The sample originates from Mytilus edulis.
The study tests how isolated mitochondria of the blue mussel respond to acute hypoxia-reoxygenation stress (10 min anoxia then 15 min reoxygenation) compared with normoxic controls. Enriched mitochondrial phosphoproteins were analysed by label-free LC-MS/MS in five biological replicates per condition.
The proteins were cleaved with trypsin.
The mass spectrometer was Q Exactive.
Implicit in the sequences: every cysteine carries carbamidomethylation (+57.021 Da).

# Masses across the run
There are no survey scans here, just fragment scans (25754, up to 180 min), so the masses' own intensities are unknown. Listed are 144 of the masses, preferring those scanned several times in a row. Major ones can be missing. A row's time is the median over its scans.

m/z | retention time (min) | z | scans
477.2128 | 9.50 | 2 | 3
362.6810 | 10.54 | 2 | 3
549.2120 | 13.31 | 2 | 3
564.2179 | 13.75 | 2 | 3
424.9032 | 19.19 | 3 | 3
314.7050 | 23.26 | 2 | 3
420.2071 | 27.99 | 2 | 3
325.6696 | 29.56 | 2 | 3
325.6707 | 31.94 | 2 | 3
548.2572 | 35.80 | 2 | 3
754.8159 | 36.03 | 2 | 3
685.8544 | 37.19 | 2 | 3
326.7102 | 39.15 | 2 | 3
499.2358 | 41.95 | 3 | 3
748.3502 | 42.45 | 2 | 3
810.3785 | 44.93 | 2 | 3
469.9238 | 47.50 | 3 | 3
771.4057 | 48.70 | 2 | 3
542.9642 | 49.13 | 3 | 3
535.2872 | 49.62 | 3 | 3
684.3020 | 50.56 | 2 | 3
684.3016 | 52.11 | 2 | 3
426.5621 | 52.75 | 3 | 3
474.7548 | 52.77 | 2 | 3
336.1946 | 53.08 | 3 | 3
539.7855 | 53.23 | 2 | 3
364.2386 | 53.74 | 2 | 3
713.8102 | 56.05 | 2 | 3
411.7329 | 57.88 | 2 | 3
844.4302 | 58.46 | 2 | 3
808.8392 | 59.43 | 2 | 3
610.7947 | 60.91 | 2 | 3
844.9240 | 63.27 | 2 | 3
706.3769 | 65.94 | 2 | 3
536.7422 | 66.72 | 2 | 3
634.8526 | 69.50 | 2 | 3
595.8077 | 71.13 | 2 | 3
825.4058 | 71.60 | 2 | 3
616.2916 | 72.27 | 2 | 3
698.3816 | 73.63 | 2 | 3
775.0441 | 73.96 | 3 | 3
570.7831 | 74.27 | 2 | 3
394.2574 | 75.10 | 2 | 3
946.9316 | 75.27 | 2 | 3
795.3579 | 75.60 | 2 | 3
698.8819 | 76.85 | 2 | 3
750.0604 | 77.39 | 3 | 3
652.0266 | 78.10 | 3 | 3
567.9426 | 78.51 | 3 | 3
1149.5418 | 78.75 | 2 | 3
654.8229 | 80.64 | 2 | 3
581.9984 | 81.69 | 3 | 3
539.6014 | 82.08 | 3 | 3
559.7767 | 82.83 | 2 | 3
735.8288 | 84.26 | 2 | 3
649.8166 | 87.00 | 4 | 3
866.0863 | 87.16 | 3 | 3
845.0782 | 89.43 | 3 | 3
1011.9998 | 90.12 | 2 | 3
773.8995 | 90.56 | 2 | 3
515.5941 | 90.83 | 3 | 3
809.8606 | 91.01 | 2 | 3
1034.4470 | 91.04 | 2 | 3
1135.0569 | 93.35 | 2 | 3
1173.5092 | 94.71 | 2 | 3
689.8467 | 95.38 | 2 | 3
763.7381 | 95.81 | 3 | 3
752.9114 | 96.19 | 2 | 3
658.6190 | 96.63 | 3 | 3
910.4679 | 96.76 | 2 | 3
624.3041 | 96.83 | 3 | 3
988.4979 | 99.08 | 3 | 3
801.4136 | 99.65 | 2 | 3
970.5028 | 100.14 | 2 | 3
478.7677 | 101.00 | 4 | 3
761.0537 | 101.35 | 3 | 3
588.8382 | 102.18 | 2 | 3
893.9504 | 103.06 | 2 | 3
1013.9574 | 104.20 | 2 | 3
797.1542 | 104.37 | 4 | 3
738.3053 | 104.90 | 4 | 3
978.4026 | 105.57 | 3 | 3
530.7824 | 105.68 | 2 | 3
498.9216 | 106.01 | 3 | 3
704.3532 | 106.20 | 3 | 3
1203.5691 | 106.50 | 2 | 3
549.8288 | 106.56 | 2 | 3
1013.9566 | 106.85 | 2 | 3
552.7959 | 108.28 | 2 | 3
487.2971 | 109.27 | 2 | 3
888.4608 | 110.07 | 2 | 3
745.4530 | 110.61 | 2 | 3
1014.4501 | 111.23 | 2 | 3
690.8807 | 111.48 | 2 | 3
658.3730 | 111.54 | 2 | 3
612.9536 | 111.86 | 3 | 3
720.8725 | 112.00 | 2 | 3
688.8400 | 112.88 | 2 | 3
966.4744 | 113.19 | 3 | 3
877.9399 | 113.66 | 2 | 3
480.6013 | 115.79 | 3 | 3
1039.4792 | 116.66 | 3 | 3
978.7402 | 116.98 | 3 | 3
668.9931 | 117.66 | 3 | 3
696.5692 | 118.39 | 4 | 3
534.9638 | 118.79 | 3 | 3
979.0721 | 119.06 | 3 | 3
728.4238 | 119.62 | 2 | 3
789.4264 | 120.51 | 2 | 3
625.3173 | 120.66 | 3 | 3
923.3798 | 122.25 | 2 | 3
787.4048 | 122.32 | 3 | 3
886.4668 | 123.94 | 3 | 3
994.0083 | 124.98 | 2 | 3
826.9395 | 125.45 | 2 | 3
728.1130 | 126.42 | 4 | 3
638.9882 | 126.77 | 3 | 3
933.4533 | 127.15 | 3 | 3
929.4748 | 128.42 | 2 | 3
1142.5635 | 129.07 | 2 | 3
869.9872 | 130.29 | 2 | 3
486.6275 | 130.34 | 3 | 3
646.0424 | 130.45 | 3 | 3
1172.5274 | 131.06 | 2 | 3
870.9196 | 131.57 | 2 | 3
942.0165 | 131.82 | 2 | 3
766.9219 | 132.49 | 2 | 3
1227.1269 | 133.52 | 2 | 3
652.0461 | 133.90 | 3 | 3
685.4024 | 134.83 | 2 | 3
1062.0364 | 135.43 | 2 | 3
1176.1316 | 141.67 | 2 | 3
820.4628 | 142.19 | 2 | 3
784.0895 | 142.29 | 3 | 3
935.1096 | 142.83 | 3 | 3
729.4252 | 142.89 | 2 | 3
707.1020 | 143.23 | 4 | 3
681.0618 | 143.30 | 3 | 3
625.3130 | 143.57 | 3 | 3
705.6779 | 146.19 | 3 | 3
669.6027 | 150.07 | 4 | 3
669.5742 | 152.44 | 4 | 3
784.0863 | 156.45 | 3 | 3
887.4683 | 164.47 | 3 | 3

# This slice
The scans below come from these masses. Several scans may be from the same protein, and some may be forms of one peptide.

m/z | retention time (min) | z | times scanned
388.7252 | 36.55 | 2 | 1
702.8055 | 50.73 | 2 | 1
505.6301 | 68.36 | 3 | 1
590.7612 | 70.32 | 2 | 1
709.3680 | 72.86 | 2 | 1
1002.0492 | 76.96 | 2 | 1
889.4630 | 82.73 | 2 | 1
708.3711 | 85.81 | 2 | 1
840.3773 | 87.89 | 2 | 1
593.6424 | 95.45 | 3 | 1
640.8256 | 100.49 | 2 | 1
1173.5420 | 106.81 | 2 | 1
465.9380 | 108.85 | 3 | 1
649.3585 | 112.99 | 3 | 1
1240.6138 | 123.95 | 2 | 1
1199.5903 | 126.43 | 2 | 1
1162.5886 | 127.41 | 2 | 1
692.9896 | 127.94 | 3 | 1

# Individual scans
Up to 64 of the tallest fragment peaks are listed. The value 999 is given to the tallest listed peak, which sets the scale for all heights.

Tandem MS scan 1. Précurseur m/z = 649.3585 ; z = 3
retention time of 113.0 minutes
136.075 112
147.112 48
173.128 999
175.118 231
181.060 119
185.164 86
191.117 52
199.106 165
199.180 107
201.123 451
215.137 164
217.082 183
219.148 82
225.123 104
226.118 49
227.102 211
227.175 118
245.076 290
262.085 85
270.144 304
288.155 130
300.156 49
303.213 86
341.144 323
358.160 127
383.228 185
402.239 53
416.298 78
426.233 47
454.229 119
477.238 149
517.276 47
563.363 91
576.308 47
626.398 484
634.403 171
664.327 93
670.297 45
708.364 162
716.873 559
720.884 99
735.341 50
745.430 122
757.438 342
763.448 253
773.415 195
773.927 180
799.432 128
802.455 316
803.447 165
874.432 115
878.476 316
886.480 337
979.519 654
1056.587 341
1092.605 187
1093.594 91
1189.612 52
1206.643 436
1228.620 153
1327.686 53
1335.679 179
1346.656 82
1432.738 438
Ions assigned:
- y_1 +R, 175.12
- y_2 +K, 303.21
- y_3 +I, 416.30
- y_4 +F, 563.36
- y_5 +A, 634.40
- y_6 +E, 763.45
- y_7 +D, 878.48
- y_8 +T, 979.52
- y_9 +L, 1092.61
- y_10 +N, 1206.64
- y_11 +E, 1335.68
- y_12 +P, 1432.74
- y_12++, 716.87
- y_13++ +L, 773.42
- b_2 +SL, 201.12
- b_3 +S, 288.16
- b_16++, 886.48
- y_6-H2O, 745.43
- y_10-NH3, 1189.61
- y_12-NH3++, 708.36
- b_3-H2O, 270.14
- b_4-H2O, 383.23
- a_2, 173.13
- int. PE-CO, 199.11
- int. IL-CO, 199.18
- int. LT, 215.14
- int. TD, 217.08
- int. PE, 227.10
- int. IL, 227.18
- int. DE, 245.08
- int. PEN, 341.14
- int. LPEN, 454.23
Best match: SLSILPENLTDEAFIKR
Match probability: 99%

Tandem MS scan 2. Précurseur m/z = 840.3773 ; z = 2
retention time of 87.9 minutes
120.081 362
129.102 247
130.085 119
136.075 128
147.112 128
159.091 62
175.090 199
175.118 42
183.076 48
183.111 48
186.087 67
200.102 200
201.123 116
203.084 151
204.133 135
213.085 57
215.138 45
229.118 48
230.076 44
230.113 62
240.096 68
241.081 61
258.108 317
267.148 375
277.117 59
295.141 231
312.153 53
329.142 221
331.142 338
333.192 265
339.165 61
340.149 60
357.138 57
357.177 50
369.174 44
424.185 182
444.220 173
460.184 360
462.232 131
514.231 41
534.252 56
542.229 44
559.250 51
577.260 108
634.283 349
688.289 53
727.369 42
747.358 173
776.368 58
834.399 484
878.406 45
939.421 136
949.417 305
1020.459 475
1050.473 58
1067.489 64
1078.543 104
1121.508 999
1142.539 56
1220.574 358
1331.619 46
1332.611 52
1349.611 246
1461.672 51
Ions assigned:
- y_1 +K, 147.11
- y_2 +W, 333.19
- y_3 +E, 462.23
- y_4 +D, 577.26
- y_5 +G, 634.28
- y_6 +L, 747.36
- y_7 +S, 834.40
- y_8 +D, 949.42
- y_9 +A, 1020.46
- y_10 +T, 1121.51
- y_11 +V, 1220.57
- y_12 +E, 1349.61
- b_2 +MA, 203.08
- b_3 +Q, 331.14
- b_4 +E, 460.18
- b_5 +V, 559.25
- y_1-H2O, 129.10
- y_1-NH3, 130.09
- y_3-H2O, 444.22
- y_12-H2O, 1331.62
- b_5-NH3, 542.23
- a_2, 175.09
- int. VT-H2O, 183.11
- int. AQ, 200.10
- int. VT, 201.12
- int. EV, 229.12
- int. QE-CO, 230.11
- int. QE-H2O, 240.10
- int. QE, 258.11
- int. AQE, 329.14
- int. QEV-H2O, 339.17
- int. QEV, 357.18
- imm(W), 159.09
Best match: MAQEVTADSLGDEWK
Match probability: 90%

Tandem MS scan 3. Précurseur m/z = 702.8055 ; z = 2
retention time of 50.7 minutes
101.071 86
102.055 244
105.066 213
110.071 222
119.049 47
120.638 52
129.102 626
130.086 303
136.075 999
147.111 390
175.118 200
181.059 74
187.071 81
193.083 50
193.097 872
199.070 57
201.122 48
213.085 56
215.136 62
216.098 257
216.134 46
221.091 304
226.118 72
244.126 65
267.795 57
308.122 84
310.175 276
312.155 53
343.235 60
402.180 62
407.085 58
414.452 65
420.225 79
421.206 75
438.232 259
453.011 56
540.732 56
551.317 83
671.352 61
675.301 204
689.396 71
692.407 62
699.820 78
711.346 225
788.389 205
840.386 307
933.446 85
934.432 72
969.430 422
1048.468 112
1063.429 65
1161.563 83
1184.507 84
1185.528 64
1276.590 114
Ions assigned:
- y_1 +K, 147.11
- y_2 +Y, 310.18
- y_3 +Q, 438.23
- y_4 +L, 551.32
- y_5 +C, 711.35
- y_6 +E, 840.39
- y_7 +E, 969.43
- y_9 +SQ, 1184.51
- b_2 +GY, 221.09
- b_3 +S, 308.12
- y_1-H2O, 129.10
- y_1-NH3, 130.09
- y_3-H2O, 420.23
- y_3-NH3, 421.21
- y_8-NH3++, 540.73
- a_2, 193.10
- int. SQ, 216.10
- int. CLQ, 402.18
- imm(Q), 101.07
- imm(E), 102.06
- imm(Y), 136.08
Best match: GYSQEECLQYK
Match probability: 99%

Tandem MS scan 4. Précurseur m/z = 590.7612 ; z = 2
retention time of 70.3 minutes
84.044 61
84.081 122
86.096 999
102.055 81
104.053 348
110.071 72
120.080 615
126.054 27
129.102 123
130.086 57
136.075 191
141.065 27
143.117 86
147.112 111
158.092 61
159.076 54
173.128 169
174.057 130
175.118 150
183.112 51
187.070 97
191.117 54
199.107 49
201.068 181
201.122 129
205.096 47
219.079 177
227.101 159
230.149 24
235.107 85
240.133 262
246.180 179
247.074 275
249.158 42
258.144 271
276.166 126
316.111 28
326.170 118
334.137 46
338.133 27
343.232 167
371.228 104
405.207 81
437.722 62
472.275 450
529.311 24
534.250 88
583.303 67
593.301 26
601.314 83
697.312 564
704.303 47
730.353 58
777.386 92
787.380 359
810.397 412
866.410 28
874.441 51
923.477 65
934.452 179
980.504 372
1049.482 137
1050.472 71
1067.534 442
Ions assigned:
- y_1 +K, 147.11
- y_2 +V, 246.18
- y_4 +PE, 472.28
- y_5 +E, 601.31
- y_6 +E, 730.35
- y_7 +G, 787.38
- y_8 +F, 934.45
- y_9 +D, 1049.48
- b_2 +MD, 247.07
- y_1-H2O, 129.10
- y_1-NH3, 130.09
- y_5-H2O, 583.30
- a_2, 219.08
- int. GEE, 316.11
- int. PEV, 326.17
- int. FGE, 334.14
- imm(E-H2O), 84.04
- imm(K-NH3), 84.08
- imm(E), 102.06
- imm(M), 104.05
- imm(F), 120.08
Best match: MDFGEEPEVK
Match probability: 99%
Looks chimeric with: ISGLIYEETR (2+), giving y_1 175.12, b_2 201.12, b_3 258.14, y_2 276.17, b_4 371.23, y_3 405.21, y_4 534.25, y_5 697.31, y_6 810.40, y_7 923.48, y_8 980.50, y_9 1067.53

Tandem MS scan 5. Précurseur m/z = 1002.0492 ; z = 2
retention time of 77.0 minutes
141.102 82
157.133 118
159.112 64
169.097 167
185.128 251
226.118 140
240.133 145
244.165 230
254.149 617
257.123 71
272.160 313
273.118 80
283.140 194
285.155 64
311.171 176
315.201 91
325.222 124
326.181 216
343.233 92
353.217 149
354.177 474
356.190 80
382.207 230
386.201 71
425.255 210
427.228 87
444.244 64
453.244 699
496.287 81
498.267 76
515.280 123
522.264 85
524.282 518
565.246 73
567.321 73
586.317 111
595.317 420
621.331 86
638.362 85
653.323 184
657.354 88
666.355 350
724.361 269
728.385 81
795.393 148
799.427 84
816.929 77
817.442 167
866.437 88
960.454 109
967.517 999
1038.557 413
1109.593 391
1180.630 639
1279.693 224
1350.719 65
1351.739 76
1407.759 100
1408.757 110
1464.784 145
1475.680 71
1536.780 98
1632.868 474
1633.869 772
Ions assigned:
- y_2 +PK, 244.17
- y_3 +A, 315.20
- y_4 +E, 444.24
- y_5 +A, 515.28
- y_6 +A, 586.32
- y_7 +A, 657.35
- y_8 +A, 728.39
- y_9 +A, 799.43
- y_11 +PA, 967.52
- y_12 +A, 1038.56
- y_13 +A, 1109.59
- y_14 +A, 1180.63
- y_15 +V, 1279.69
- y_16 +A, 1350.72
- y_17 +G, 1407.76
- y_18 +G, 1464.78
- y_20 +PA, 1632.87
- y_20++, 816.93
- b_2 +LA, 185.13
- b_3 +S, 272.16
- b_3-H2O, 254.15
- b_4-H2O, 353.22
- a_2, 157.13
- int. PA-CO, 141.10
- int. PA, 169.10
- int. PAG, 226.12
- int. AAP, 240.13
- int. AGGA, 257.12
- int. PAGG, 283.14
- int. GGAV, 285.16
- int. AAAP, 311.17
- int. PAGGA, 354.18
- int. PAAAA, 382.21
- int. PAGGAV, 453.24
- y_17 isotope, 1408.76
- y_20 isotope, 1633.87
Best match: LASVPAGGAVAAAPAAAAAAEAPK
Match probability: 99%

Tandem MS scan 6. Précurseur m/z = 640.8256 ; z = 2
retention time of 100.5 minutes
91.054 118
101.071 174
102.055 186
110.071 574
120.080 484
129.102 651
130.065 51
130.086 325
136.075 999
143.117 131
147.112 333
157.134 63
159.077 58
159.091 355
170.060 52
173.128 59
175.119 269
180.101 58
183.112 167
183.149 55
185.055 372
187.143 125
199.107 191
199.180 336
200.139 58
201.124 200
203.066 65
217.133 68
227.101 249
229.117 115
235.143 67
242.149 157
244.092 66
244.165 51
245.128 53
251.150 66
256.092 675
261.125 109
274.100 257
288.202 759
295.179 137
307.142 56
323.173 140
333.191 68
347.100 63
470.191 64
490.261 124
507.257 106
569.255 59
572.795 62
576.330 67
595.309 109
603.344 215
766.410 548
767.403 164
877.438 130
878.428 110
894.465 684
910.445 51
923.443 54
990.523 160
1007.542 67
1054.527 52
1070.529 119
Ions assigned:
- y_1 +R, 175.12
- y_2 +I, 288.20
- y_4 +SD, 490.26
- y_5 +I, 603.34
- y_6 +Y, 766.41
- y_7 +Q, 894.47
- y_8 +I, 1007.54
- b_2 +DS, 203.07
- b_3 +A, 274.10
- b_8, 878.43
- y_7-NH3, 877.44
- y_8-NH3, 990.52
- b_2-H2O, 185.06
- b_3-H2O, 256.09
- int. SA, 159.08
- int. IS-CO, 173.13
- int. IS-H2O, 183.11
- int. IS, 201.12
- int. DI, 229.12
- int. IQ, 242.15
- imm(Q), 101.07
- imm(Y), 136.08
Best match: DSAIQYISDIR
Match probability: 99%

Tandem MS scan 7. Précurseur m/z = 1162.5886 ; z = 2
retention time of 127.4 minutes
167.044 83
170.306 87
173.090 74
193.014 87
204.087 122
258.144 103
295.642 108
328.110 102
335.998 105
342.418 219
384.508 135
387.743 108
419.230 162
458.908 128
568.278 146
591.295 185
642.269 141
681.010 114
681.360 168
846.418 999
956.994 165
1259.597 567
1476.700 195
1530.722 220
Ions assigned:
- y_5, 591.30
- y_8 +PSA, 846.42
- y_13, 1259.60
- y_16 +ASL, 1530.72
- b_5, 568.28
- b_6 +L, 681.36
- y_2-H2O, 258.14
- int. AAYL, 419.23
Best match: YVAAYLLASLGGNANPSASDLEK
Match probability: 90%

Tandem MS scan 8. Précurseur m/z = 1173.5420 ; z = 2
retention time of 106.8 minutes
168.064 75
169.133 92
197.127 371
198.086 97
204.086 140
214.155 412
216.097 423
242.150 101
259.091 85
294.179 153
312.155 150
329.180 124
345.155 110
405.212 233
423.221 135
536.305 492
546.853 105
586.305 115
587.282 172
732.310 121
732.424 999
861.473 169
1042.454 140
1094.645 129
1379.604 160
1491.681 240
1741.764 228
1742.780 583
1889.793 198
Ions assigned: none
Best match: unassigned

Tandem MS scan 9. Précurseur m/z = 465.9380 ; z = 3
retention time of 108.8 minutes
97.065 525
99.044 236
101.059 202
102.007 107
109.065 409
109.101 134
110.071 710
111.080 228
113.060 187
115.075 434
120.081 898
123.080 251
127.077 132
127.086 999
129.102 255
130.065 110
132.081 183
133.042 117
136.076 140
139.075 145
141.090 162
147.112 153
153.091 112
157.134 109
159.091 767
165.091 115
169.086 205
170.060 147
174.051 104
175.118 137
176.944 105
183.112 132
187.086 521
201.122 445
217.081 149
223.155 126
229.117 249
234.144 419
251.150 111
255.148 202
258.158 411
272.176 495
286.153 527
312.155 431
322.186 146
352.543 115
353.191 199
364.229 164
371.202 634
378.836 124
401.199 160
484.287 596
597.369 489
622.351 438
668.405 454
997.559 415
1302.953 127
Ions assigned:
- y_1 +K, 147.11
- y_2 +S, 234.14
- y_3 +H, 371.20
- y_4 +L, 484.29
- y_5 +I, 597.37
- y_6 +A, 668.41
- y_9 +DTL, 997.56
- b_2 +VW, 286.15
- y_1-H2O, 129.10
- y_3-H2O, 353.19
- a_2, 258.16
- int. ILH, 364.23
- int. DTLA, 401.20
- imm(H), 110.07
- imm(W), 159.09
Best match: VWIDTLAILHSK
Match probability: 99%

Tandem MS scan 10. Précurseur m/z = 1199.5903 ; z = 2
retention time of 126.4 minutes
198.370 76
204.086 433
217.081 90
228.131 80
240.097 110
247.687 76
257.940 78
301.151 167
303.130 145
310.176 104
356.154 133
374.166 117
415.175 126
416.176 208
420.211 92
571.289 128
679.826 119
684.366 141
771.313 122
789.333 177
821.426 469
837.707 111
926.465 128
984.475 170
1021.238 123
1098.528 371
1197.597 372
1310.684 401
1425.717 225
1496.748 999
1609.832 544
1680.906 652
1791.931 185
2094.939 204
Ions assigned:
- y_2 +YK, 310.18
- y_4 +NF, 571.29
- y_5 +L, 684.37
- y_6 +H, 821.43
- y_7 +Y, 984.48
- y_8 +N, 1098.53
- y_9 +V, 1197.60
- y_10 +I, 1310.68
- y_11 +D, 1425.72
- y_12 +A, 1496.75
- y_13 +I, 1609.83
- y_14 +A, 1680.91
- b_4, 303.13
- b_5 +A, 374.17
- b_9, 789.33
- y_15-NH3, 1791.93
- b_5-H2O, 356.15
- b_9-H2O, 771.31
- int. DT, 217.08
- int. LN, 228.13
- int. TQA, 301.15
- int. ADTQ, 416.18
Best match: SGSAADTQAIADIVNYHLNFYK
Match probability: 99%

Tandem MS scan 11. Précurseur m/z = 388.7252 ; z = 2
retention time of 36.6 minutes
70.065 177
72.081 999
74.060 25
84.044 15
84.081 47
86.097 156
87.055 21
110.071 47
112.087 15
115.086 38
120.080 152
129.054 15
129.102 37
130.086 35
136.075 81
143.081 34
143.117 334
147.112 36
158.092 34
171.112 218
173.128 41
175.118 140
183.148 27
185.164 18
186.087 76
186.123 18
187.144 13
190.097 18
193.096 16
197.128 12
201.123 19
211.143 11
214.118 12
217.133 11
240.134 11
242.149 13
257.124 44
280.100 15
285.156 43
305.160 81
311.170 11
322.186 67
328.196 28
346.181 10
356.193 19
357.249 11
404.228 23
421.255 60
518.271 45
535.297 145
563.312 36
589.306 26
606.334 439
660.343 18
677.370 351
Ions assigned:
- y_1 +R, 175.12
- y_2 +F, 322.19
- y_3 +V, 421.26
- y_4 +N, 535.30
- y_5 +A, 606.33
- y_6 +A, 677.37
- b_2 +VA, 171.11
- b_3 +A, 242.15
- b_4 +N, 356.19
- y_1-NH3, 158.09
- y_2-NH3, 305.16
- y_3-NH3, 404.23
- y_4-NH3, 518.27
- y_5-NH3, 589.31
- y_6-NH3, 660.34
- a_2, 143.12
- a_4, 328.20
- int. AA-CO, 115.09
- int. AA, 143.08
- int. AN, 186.09
- int. NV-CO, 186.12
- int. NV, 214.12
- int. AAN, 257.12
- int. ANV, 285.16
- imm(V), 72.08
- imm(N), 87.06
- imm(R-NH3), 112.09
- imm(F), 120.08
Best match: VAANVFR
Match probability: 99%

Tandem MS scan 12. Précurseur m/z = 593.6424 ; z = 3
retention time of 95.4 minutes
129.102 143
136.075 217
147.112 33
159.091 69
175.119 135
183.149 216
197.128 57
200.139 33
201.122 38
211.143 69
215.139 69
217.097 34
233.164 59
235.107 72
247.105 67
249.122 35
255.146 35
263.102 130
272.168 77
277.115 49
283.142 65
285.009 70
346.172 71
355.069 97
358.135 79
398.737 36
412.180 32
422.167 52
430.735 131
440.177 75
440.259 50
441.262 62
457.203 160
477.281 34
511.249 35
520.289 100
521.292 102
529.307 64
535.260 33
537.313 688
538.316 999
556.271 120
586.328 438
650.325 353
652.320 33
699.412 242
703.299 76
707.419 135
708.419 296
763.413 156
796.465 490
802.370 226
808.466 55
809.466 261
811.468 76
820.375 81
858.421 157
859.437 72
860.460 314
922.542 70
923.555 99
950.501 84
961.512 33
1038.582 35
Ions assigned:
- y_1 +R, 175.12
- y_6, 650.33
- y_7 +L, 763.41
- y_8 +P, 860.46
- y_8++, 430.74
- b_5, 457.20
- b_6 +V, 556.27
- b_8 +YT, 820.38
- y_5-CH4SO, 529.31
- y_6-CH4SO, 586.33
- y_7-CH4SO, 699.41
- y_8-CH4SO, 796.47
- y_8-CH4SO++, 398.74
- b_5-NH3, 440.18
- b_8-H2O, 802.37
- int. N(+0.98)GGQ, 358.14
- imm(Y), 136.08
Best match: VN(+0.98)GGQVYTVPLGGM(+15.99)LTR
Match probability: 85%

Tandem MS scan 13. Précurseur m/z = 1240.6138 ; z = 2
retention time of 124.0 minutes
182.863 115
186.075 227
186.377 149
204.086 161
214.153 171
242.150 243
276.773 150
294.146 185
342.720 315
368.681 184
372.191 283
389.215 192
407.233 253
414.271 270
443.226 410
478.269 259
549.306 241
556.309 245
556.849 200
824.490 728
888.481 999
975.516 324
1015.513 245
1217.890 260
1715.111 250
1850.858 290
Ions assigned:
- y_2 +M(+15.99)K, 294.15
- y_3 +I, 407.23
- y_4 +A, 478.27
- y_5 +A, 549.31
- y_8 +PEL, 888.48
- y_9 +S, 975.52
- b_2 +QL, 242.15
- b_3 +F, 389.22
- y_4-CH4SO, 414.27
- y_8-CH4SO, 824.49
- b_3-NH3, 372.19
- b_4-NH3, 443.23
- b_5-NH3, 556.31
- a_2, 214.15
Best match: QLFALM(+15.99)GNADEGELSPELAAIM(+15.99)K
Match probability: 90%

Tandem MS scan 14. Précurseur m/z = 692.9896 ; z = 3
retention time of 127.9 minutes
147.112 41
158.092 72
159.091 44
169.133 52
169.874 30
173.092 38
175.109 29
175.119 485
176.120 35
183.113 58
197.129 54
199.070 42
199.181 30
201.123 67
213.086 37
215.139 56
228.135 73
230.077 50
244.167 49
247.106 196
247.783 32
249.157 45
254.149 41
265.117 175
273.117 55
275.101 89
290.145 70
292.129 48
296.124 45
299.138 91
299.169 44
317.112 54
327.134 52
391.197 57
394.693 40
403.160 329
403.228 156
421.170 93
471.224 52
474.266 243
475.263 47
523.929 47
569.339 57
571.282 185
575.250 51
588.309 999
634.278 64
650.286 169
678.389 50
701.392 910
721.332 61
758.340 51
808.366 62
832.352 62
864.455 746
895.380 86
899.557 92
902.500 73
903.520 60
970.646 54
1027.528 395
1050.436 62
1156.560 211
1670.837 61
Ions assigned:
- y_1 +R, 175.12
- y_2 +D, 290.15
- y_3 +L, 403.23
- y_4 +A, 474.27
- y_5 +N, 588.31
- y_6 +L, 701.39
- y_7 +Y, 864.46
- y_9 +EY, 1156.56
- b_3 +EYQ, 421.17
- b_9, 1050.44
- y_1-NH3, 158.09
- y_2-NH3, 273.12
- y_5-NH3, 571.28
- b_2-H2O, 275.10
- b_3-H2O, 403.16
- b_7-H2O, 832.35
- a_2, 265.12
- int. LN, 228.14
- int. ND, 230.08
- int. YQ, 292.13
- int. YY-CO, 299.14
- int. LNA, 299.17
- int. YY, 327.13
- int. YLN, 391.20
Best match: EYQLNDSAEYYLNALDR
Match probability: 99%

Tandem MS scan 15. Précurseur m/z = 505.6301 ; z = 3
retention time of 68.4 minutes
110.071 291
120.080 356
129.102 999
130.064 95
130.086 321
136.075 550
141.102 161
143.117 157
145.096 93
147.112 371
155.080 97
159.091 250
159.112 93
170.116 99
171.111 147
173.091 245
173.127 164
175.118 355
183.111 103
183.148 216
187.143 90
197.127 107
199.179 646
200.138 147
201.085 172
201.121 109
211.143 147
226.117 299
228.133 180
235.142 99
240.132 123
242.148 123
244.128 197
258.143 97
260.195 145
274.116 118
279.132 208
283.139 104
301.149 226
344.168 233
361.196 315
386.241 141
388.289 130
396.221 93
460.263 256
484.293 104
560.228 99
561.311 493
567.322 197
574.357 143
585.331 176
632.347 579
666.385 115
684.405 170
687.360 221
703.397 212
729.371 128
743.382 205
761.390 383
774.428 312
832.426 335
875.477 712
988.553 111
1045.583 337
Ions assigned:
- y_1 +K, 147.11
- y_2 +I, 260.20
- y_3 +K, 388.29
- y_5 +AD, 574.36
- y_6 +E, 703.40
- y_7 +A, 774.43
- y_8 +T, 875.48
- y_9 +I, 988.55
- y_10 +G, 1045.58
- y_1-H2O, 129.10
- y_1-NH3, 130.09
- a_2, 199.18
- int. GSV-H2O, 226.12
- int. IGS-H2O, 240.13
- int. GSV, 244.13
- int. IGS, 258.14
- int. GSVG, 301.15
Best match: IIGSVGITAEADKIK
Match probability: 99%

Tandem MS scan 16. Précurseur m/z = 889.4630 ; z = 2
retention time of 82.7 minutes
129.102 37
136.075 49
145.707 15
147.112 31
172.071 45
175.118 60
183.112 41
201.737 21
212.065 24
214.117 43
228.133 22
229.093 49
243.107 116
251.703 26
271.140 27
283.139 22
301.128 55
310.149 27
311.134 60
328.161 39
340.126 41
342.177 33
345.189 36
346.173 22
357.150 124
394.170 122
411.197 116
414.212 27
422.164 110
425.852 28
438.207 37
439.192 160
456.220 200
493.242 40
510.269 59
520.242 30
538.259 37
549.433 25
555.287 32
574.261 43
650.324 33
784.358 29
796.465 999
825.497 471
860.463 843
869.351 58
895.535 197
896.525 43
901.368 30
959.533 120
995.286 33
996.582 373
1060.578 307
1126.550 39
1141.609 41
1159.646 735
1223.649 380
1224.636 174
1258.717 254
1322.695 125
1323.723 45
Relative to scan 12, the neutral mass is about 0.99 Da lighter. Recurring here: scan 12's y_1, y_6 and y_8. Shifted by that mass: that scan's b_5 to 456.22, b_6 to 555.29.
Ions assigned:
- y_1 +R, 175.12
- y_6, 650.32
- y_8 +PL, 860.46
- y_9 +V, 959.53
- y_10 +T, 1060.58
- y_11 +Y, 1223.65
- y_12 +V, 1322.70
- b_2 +VN, 214.12
- b_3 +G, 271.14
- b_4 +G, 328.16
- b_5 +Q, 456.22
- b_6 +V, 555.29
- y_8-CH4SO, 796.47
- y_9-CH4SO, 895.54
- y_10-CH4SO, 996.58
- y_11-CH4SO, 1159.65
- y_12-CH4SO, 1258.72
- b_4-H2O, 310.15
- b_4-NH3, 311.13
- b_5-H2O, 438.21
- b_5-NH3, 439.19
- b_6-NH3, 538.26
- b_13-H2O, 1224.64
- int. LGG, 228.13
- int. NGG, 229.09
- int. GGQ, 243.11
- int. GGQV, 342.18
- int. NGGQ, 357.15
- imm(Y), 136.08
Best match: VNGGQVYTVPLGGM(+15.99)LTR
Match probability: 99%

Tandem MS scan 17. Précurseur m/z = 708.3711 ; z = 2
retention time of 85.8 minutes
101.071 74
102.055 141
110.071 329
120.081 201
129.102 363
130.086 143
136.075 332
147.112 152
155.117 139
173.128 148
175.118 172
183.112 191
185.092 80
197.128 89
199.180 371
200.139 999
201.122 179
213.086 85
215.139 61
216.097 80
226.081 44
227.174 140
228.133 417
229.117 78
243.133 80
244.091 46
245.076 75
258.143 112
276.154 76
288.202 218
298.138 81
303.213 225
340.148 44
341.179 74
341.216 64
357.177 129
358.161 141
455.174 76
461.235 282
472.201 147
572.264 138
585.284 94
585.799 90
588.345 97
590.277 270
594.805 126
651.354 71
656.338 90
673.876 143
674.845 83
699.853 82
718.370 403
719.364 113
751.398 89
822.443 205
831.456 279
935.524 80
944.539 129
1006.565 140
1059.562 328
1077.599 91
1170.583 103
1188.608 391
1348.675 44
Ions assigned:
- y_1 +K, 147.11
- y_2 +E, 276.15
- y_4 +GQ, 461.24
- y_5 +E, 590.28
- y_6 +K, 718.37
- y_7 +I, 831.46
- y_8 +L, 944.54
- y_9 +D, 1059.56
- y_10 +E, 1188.61
- y_10++, 594.81
- y_11++ +L, 651.35
- b_2 +NL, 228.13
- b_3 +E, 357.18
- b_4 +D, 472.20
- b_5 +L, 585.28
- y_1-H2O, 129.10
- y_1-NH3, 130.09
- y_2-H2O, 258.14
- y_5-H2O, 572.26
- y_10-H2O, 1170.58
- y_10-H2O++, 585.80
- b_3-NH3, 340.15
- b_4-NH3, 455.17
- a_2, 200.14
- p-NH3++, 699.85
- int. LI-CO, 199.18
- int. DL-CO, 201.12
- int. LE-CO, 215.14
- int. LI, 227.17
- int. DL, 229.12
- int. LE, 243.13
- int. ED, 245.08
- int. LED, 358.16
- imm(Q), 101.07
- imm(E), 102.06
Best match: NLEDLIKEGQEK
Match probability: 99%

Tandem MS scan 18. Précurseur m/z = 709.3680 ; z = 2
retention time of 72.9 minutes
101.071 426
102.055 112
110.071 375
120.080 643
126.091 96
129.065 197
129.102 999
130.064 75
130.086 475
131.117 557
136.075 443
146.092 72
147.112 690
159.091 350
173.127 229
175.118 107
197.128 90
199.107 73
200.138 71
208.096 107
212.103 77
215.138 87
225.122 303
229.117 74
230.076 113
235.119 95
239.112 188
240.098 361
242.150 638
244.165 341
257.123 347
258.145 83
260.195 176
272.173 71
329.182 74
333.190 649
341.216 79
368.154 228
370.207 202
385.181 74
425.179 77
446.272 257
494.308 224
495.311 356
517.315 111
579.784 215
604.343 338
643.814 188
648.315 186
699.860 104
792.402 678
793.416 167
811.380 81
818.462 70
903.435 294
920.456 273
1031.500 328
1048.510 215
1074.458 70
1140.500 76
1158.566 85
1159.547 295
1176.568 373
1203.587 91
Ions assigned:
- y_1 +K, 147.11
- y_2 +W, 333.19
- y_3 +L, 446.27
- y_4 +A, 517.32
- y_5 +S, 604.34
- y_7 +GM, 792.40
- y_8 +Q, 920.46
- y_9 +Q, 1048.51
- y_10 +Q, 1176.57
- b_2 +LQ, 242.15
- b_3 +Q, 370.21
- y_1-H2O, 129.10
- y_1-NH3, 130.09
- y_8-NH3, 903.44
- y_9-NH3, 1031.50
- y_10-H2O, 1158.57
- y_10-NH3, 1159.55
- y_10-H2O++, 579.78
- y_11-H2O++, 643.81
- b_2-NH3, 225.12
- int. QQ, 257.12
- int. QQQ, 385.18
- imm(Q), 101.07
- imm(W), 159.09
Best match: LQQQQGMSALWK
Match probability: 99%

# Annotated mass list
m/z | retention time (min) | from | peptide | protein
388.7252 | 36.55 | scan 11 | VAANVFR | Proteasome subunit beta (A0A8S3SNE4)
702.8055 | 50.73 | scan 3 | GYSQEECLQYK | Guanine nucleotide-binding protein G(i) subunit alpha (A0A8S3RSG3)
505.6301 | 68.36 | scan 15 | IIGSVGITAEADKIK | Large ribosomal subunit protein P2 (A0A8S3T991)
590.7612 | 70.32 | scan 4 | MDFGEEPEVK | Proteasome subunit beta (A0A8S3SNE4)
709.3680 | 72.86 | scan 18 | LQQQQGMSALWK | SLC25A46 (A0A8S3SI59)
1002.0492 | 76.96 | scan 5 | LASVPAGGAVAAAPAAAAAAEAPK | Large ribosomal subunit protein P2 (A0A8S3T991)
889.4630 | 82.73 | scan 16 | VNGGQVYTVPLGGM(+15.99)LTR | Proteasome subunit beta (A0A8S3SNE4)
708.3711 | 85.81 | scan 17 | NLEDLIKEGQEK | Large ribosomal subunit protein P2 (A0A8S3T991)
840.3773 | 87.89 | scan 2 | MAQEVTADSLGDEWK | 40S ribosomal protein S6 (A0A8S3QFE6)
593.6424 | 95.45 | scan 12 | VN(+0.98)GGQVYTVPLGGM(+15.99)LTR | Proteasome subunit beta (A0A8S3SNE4)
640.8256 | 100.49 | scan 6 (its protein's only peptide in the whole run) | DSAIQYISDIR | TRIM56 (A0A8S3VDC5) (rests on one peptide)
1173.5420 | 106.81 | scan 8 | no label | -
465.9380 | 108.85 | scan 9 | VWIDTLAILHSK | NBEA (A0A8S3RH47)
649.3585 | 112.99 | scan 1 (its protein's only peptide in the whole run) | SLSILPENLTDEAFIKR | non-specific serine/threonine protein kinase (A0A8S3TA27) (rests on one peptide)
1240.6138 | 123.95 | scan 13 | QLFALM(+15.99)GNADEGELSPELAAIM(+15.99)K | Guanine nucleotide-binding protein G(i) subunit alpha (A0A8S3RSG3)
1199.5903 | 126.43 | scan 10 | SGSAADTQAIADIVNYHLNFYK | Proteasome subunit beta (A0A8S3SNE4)
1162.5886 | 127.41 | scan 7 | YVAAYLLASLGGNANPSASDLEK | Large ribosomal subunit protein P2 (A0A8S3T991)
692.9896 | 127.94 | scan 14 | EYQLNDSAEYYLNALDR | Guanine nucleotide-binding protein G(i) subunit alpha (A0A8S3RSG3)

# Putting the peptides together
- Scans 3, 13 and 14: 3 peptides of Guanine nucleotide-binding protein G(i) subunit alpha (MEDL_25129, A0A8S3RSG3). These scans cover residues 60-70, 106-128 and 145-161 of its 350 residues.
- Scans 4, 10, 11, 12 and 16: 4 peptides of Proteasome subunit beta (MEDL_34895, A0A8S3SNE4). These scans cover residues 63-101 and 123-139 of its 218 residues.
- Scans 5, 7, 15 and 17: 4 peptides of Large ribosomal subunit protein P2 (MEDL_43141, A0A8S3T991). These scans cover residues 360-397 and 407-442 of its 469 residues.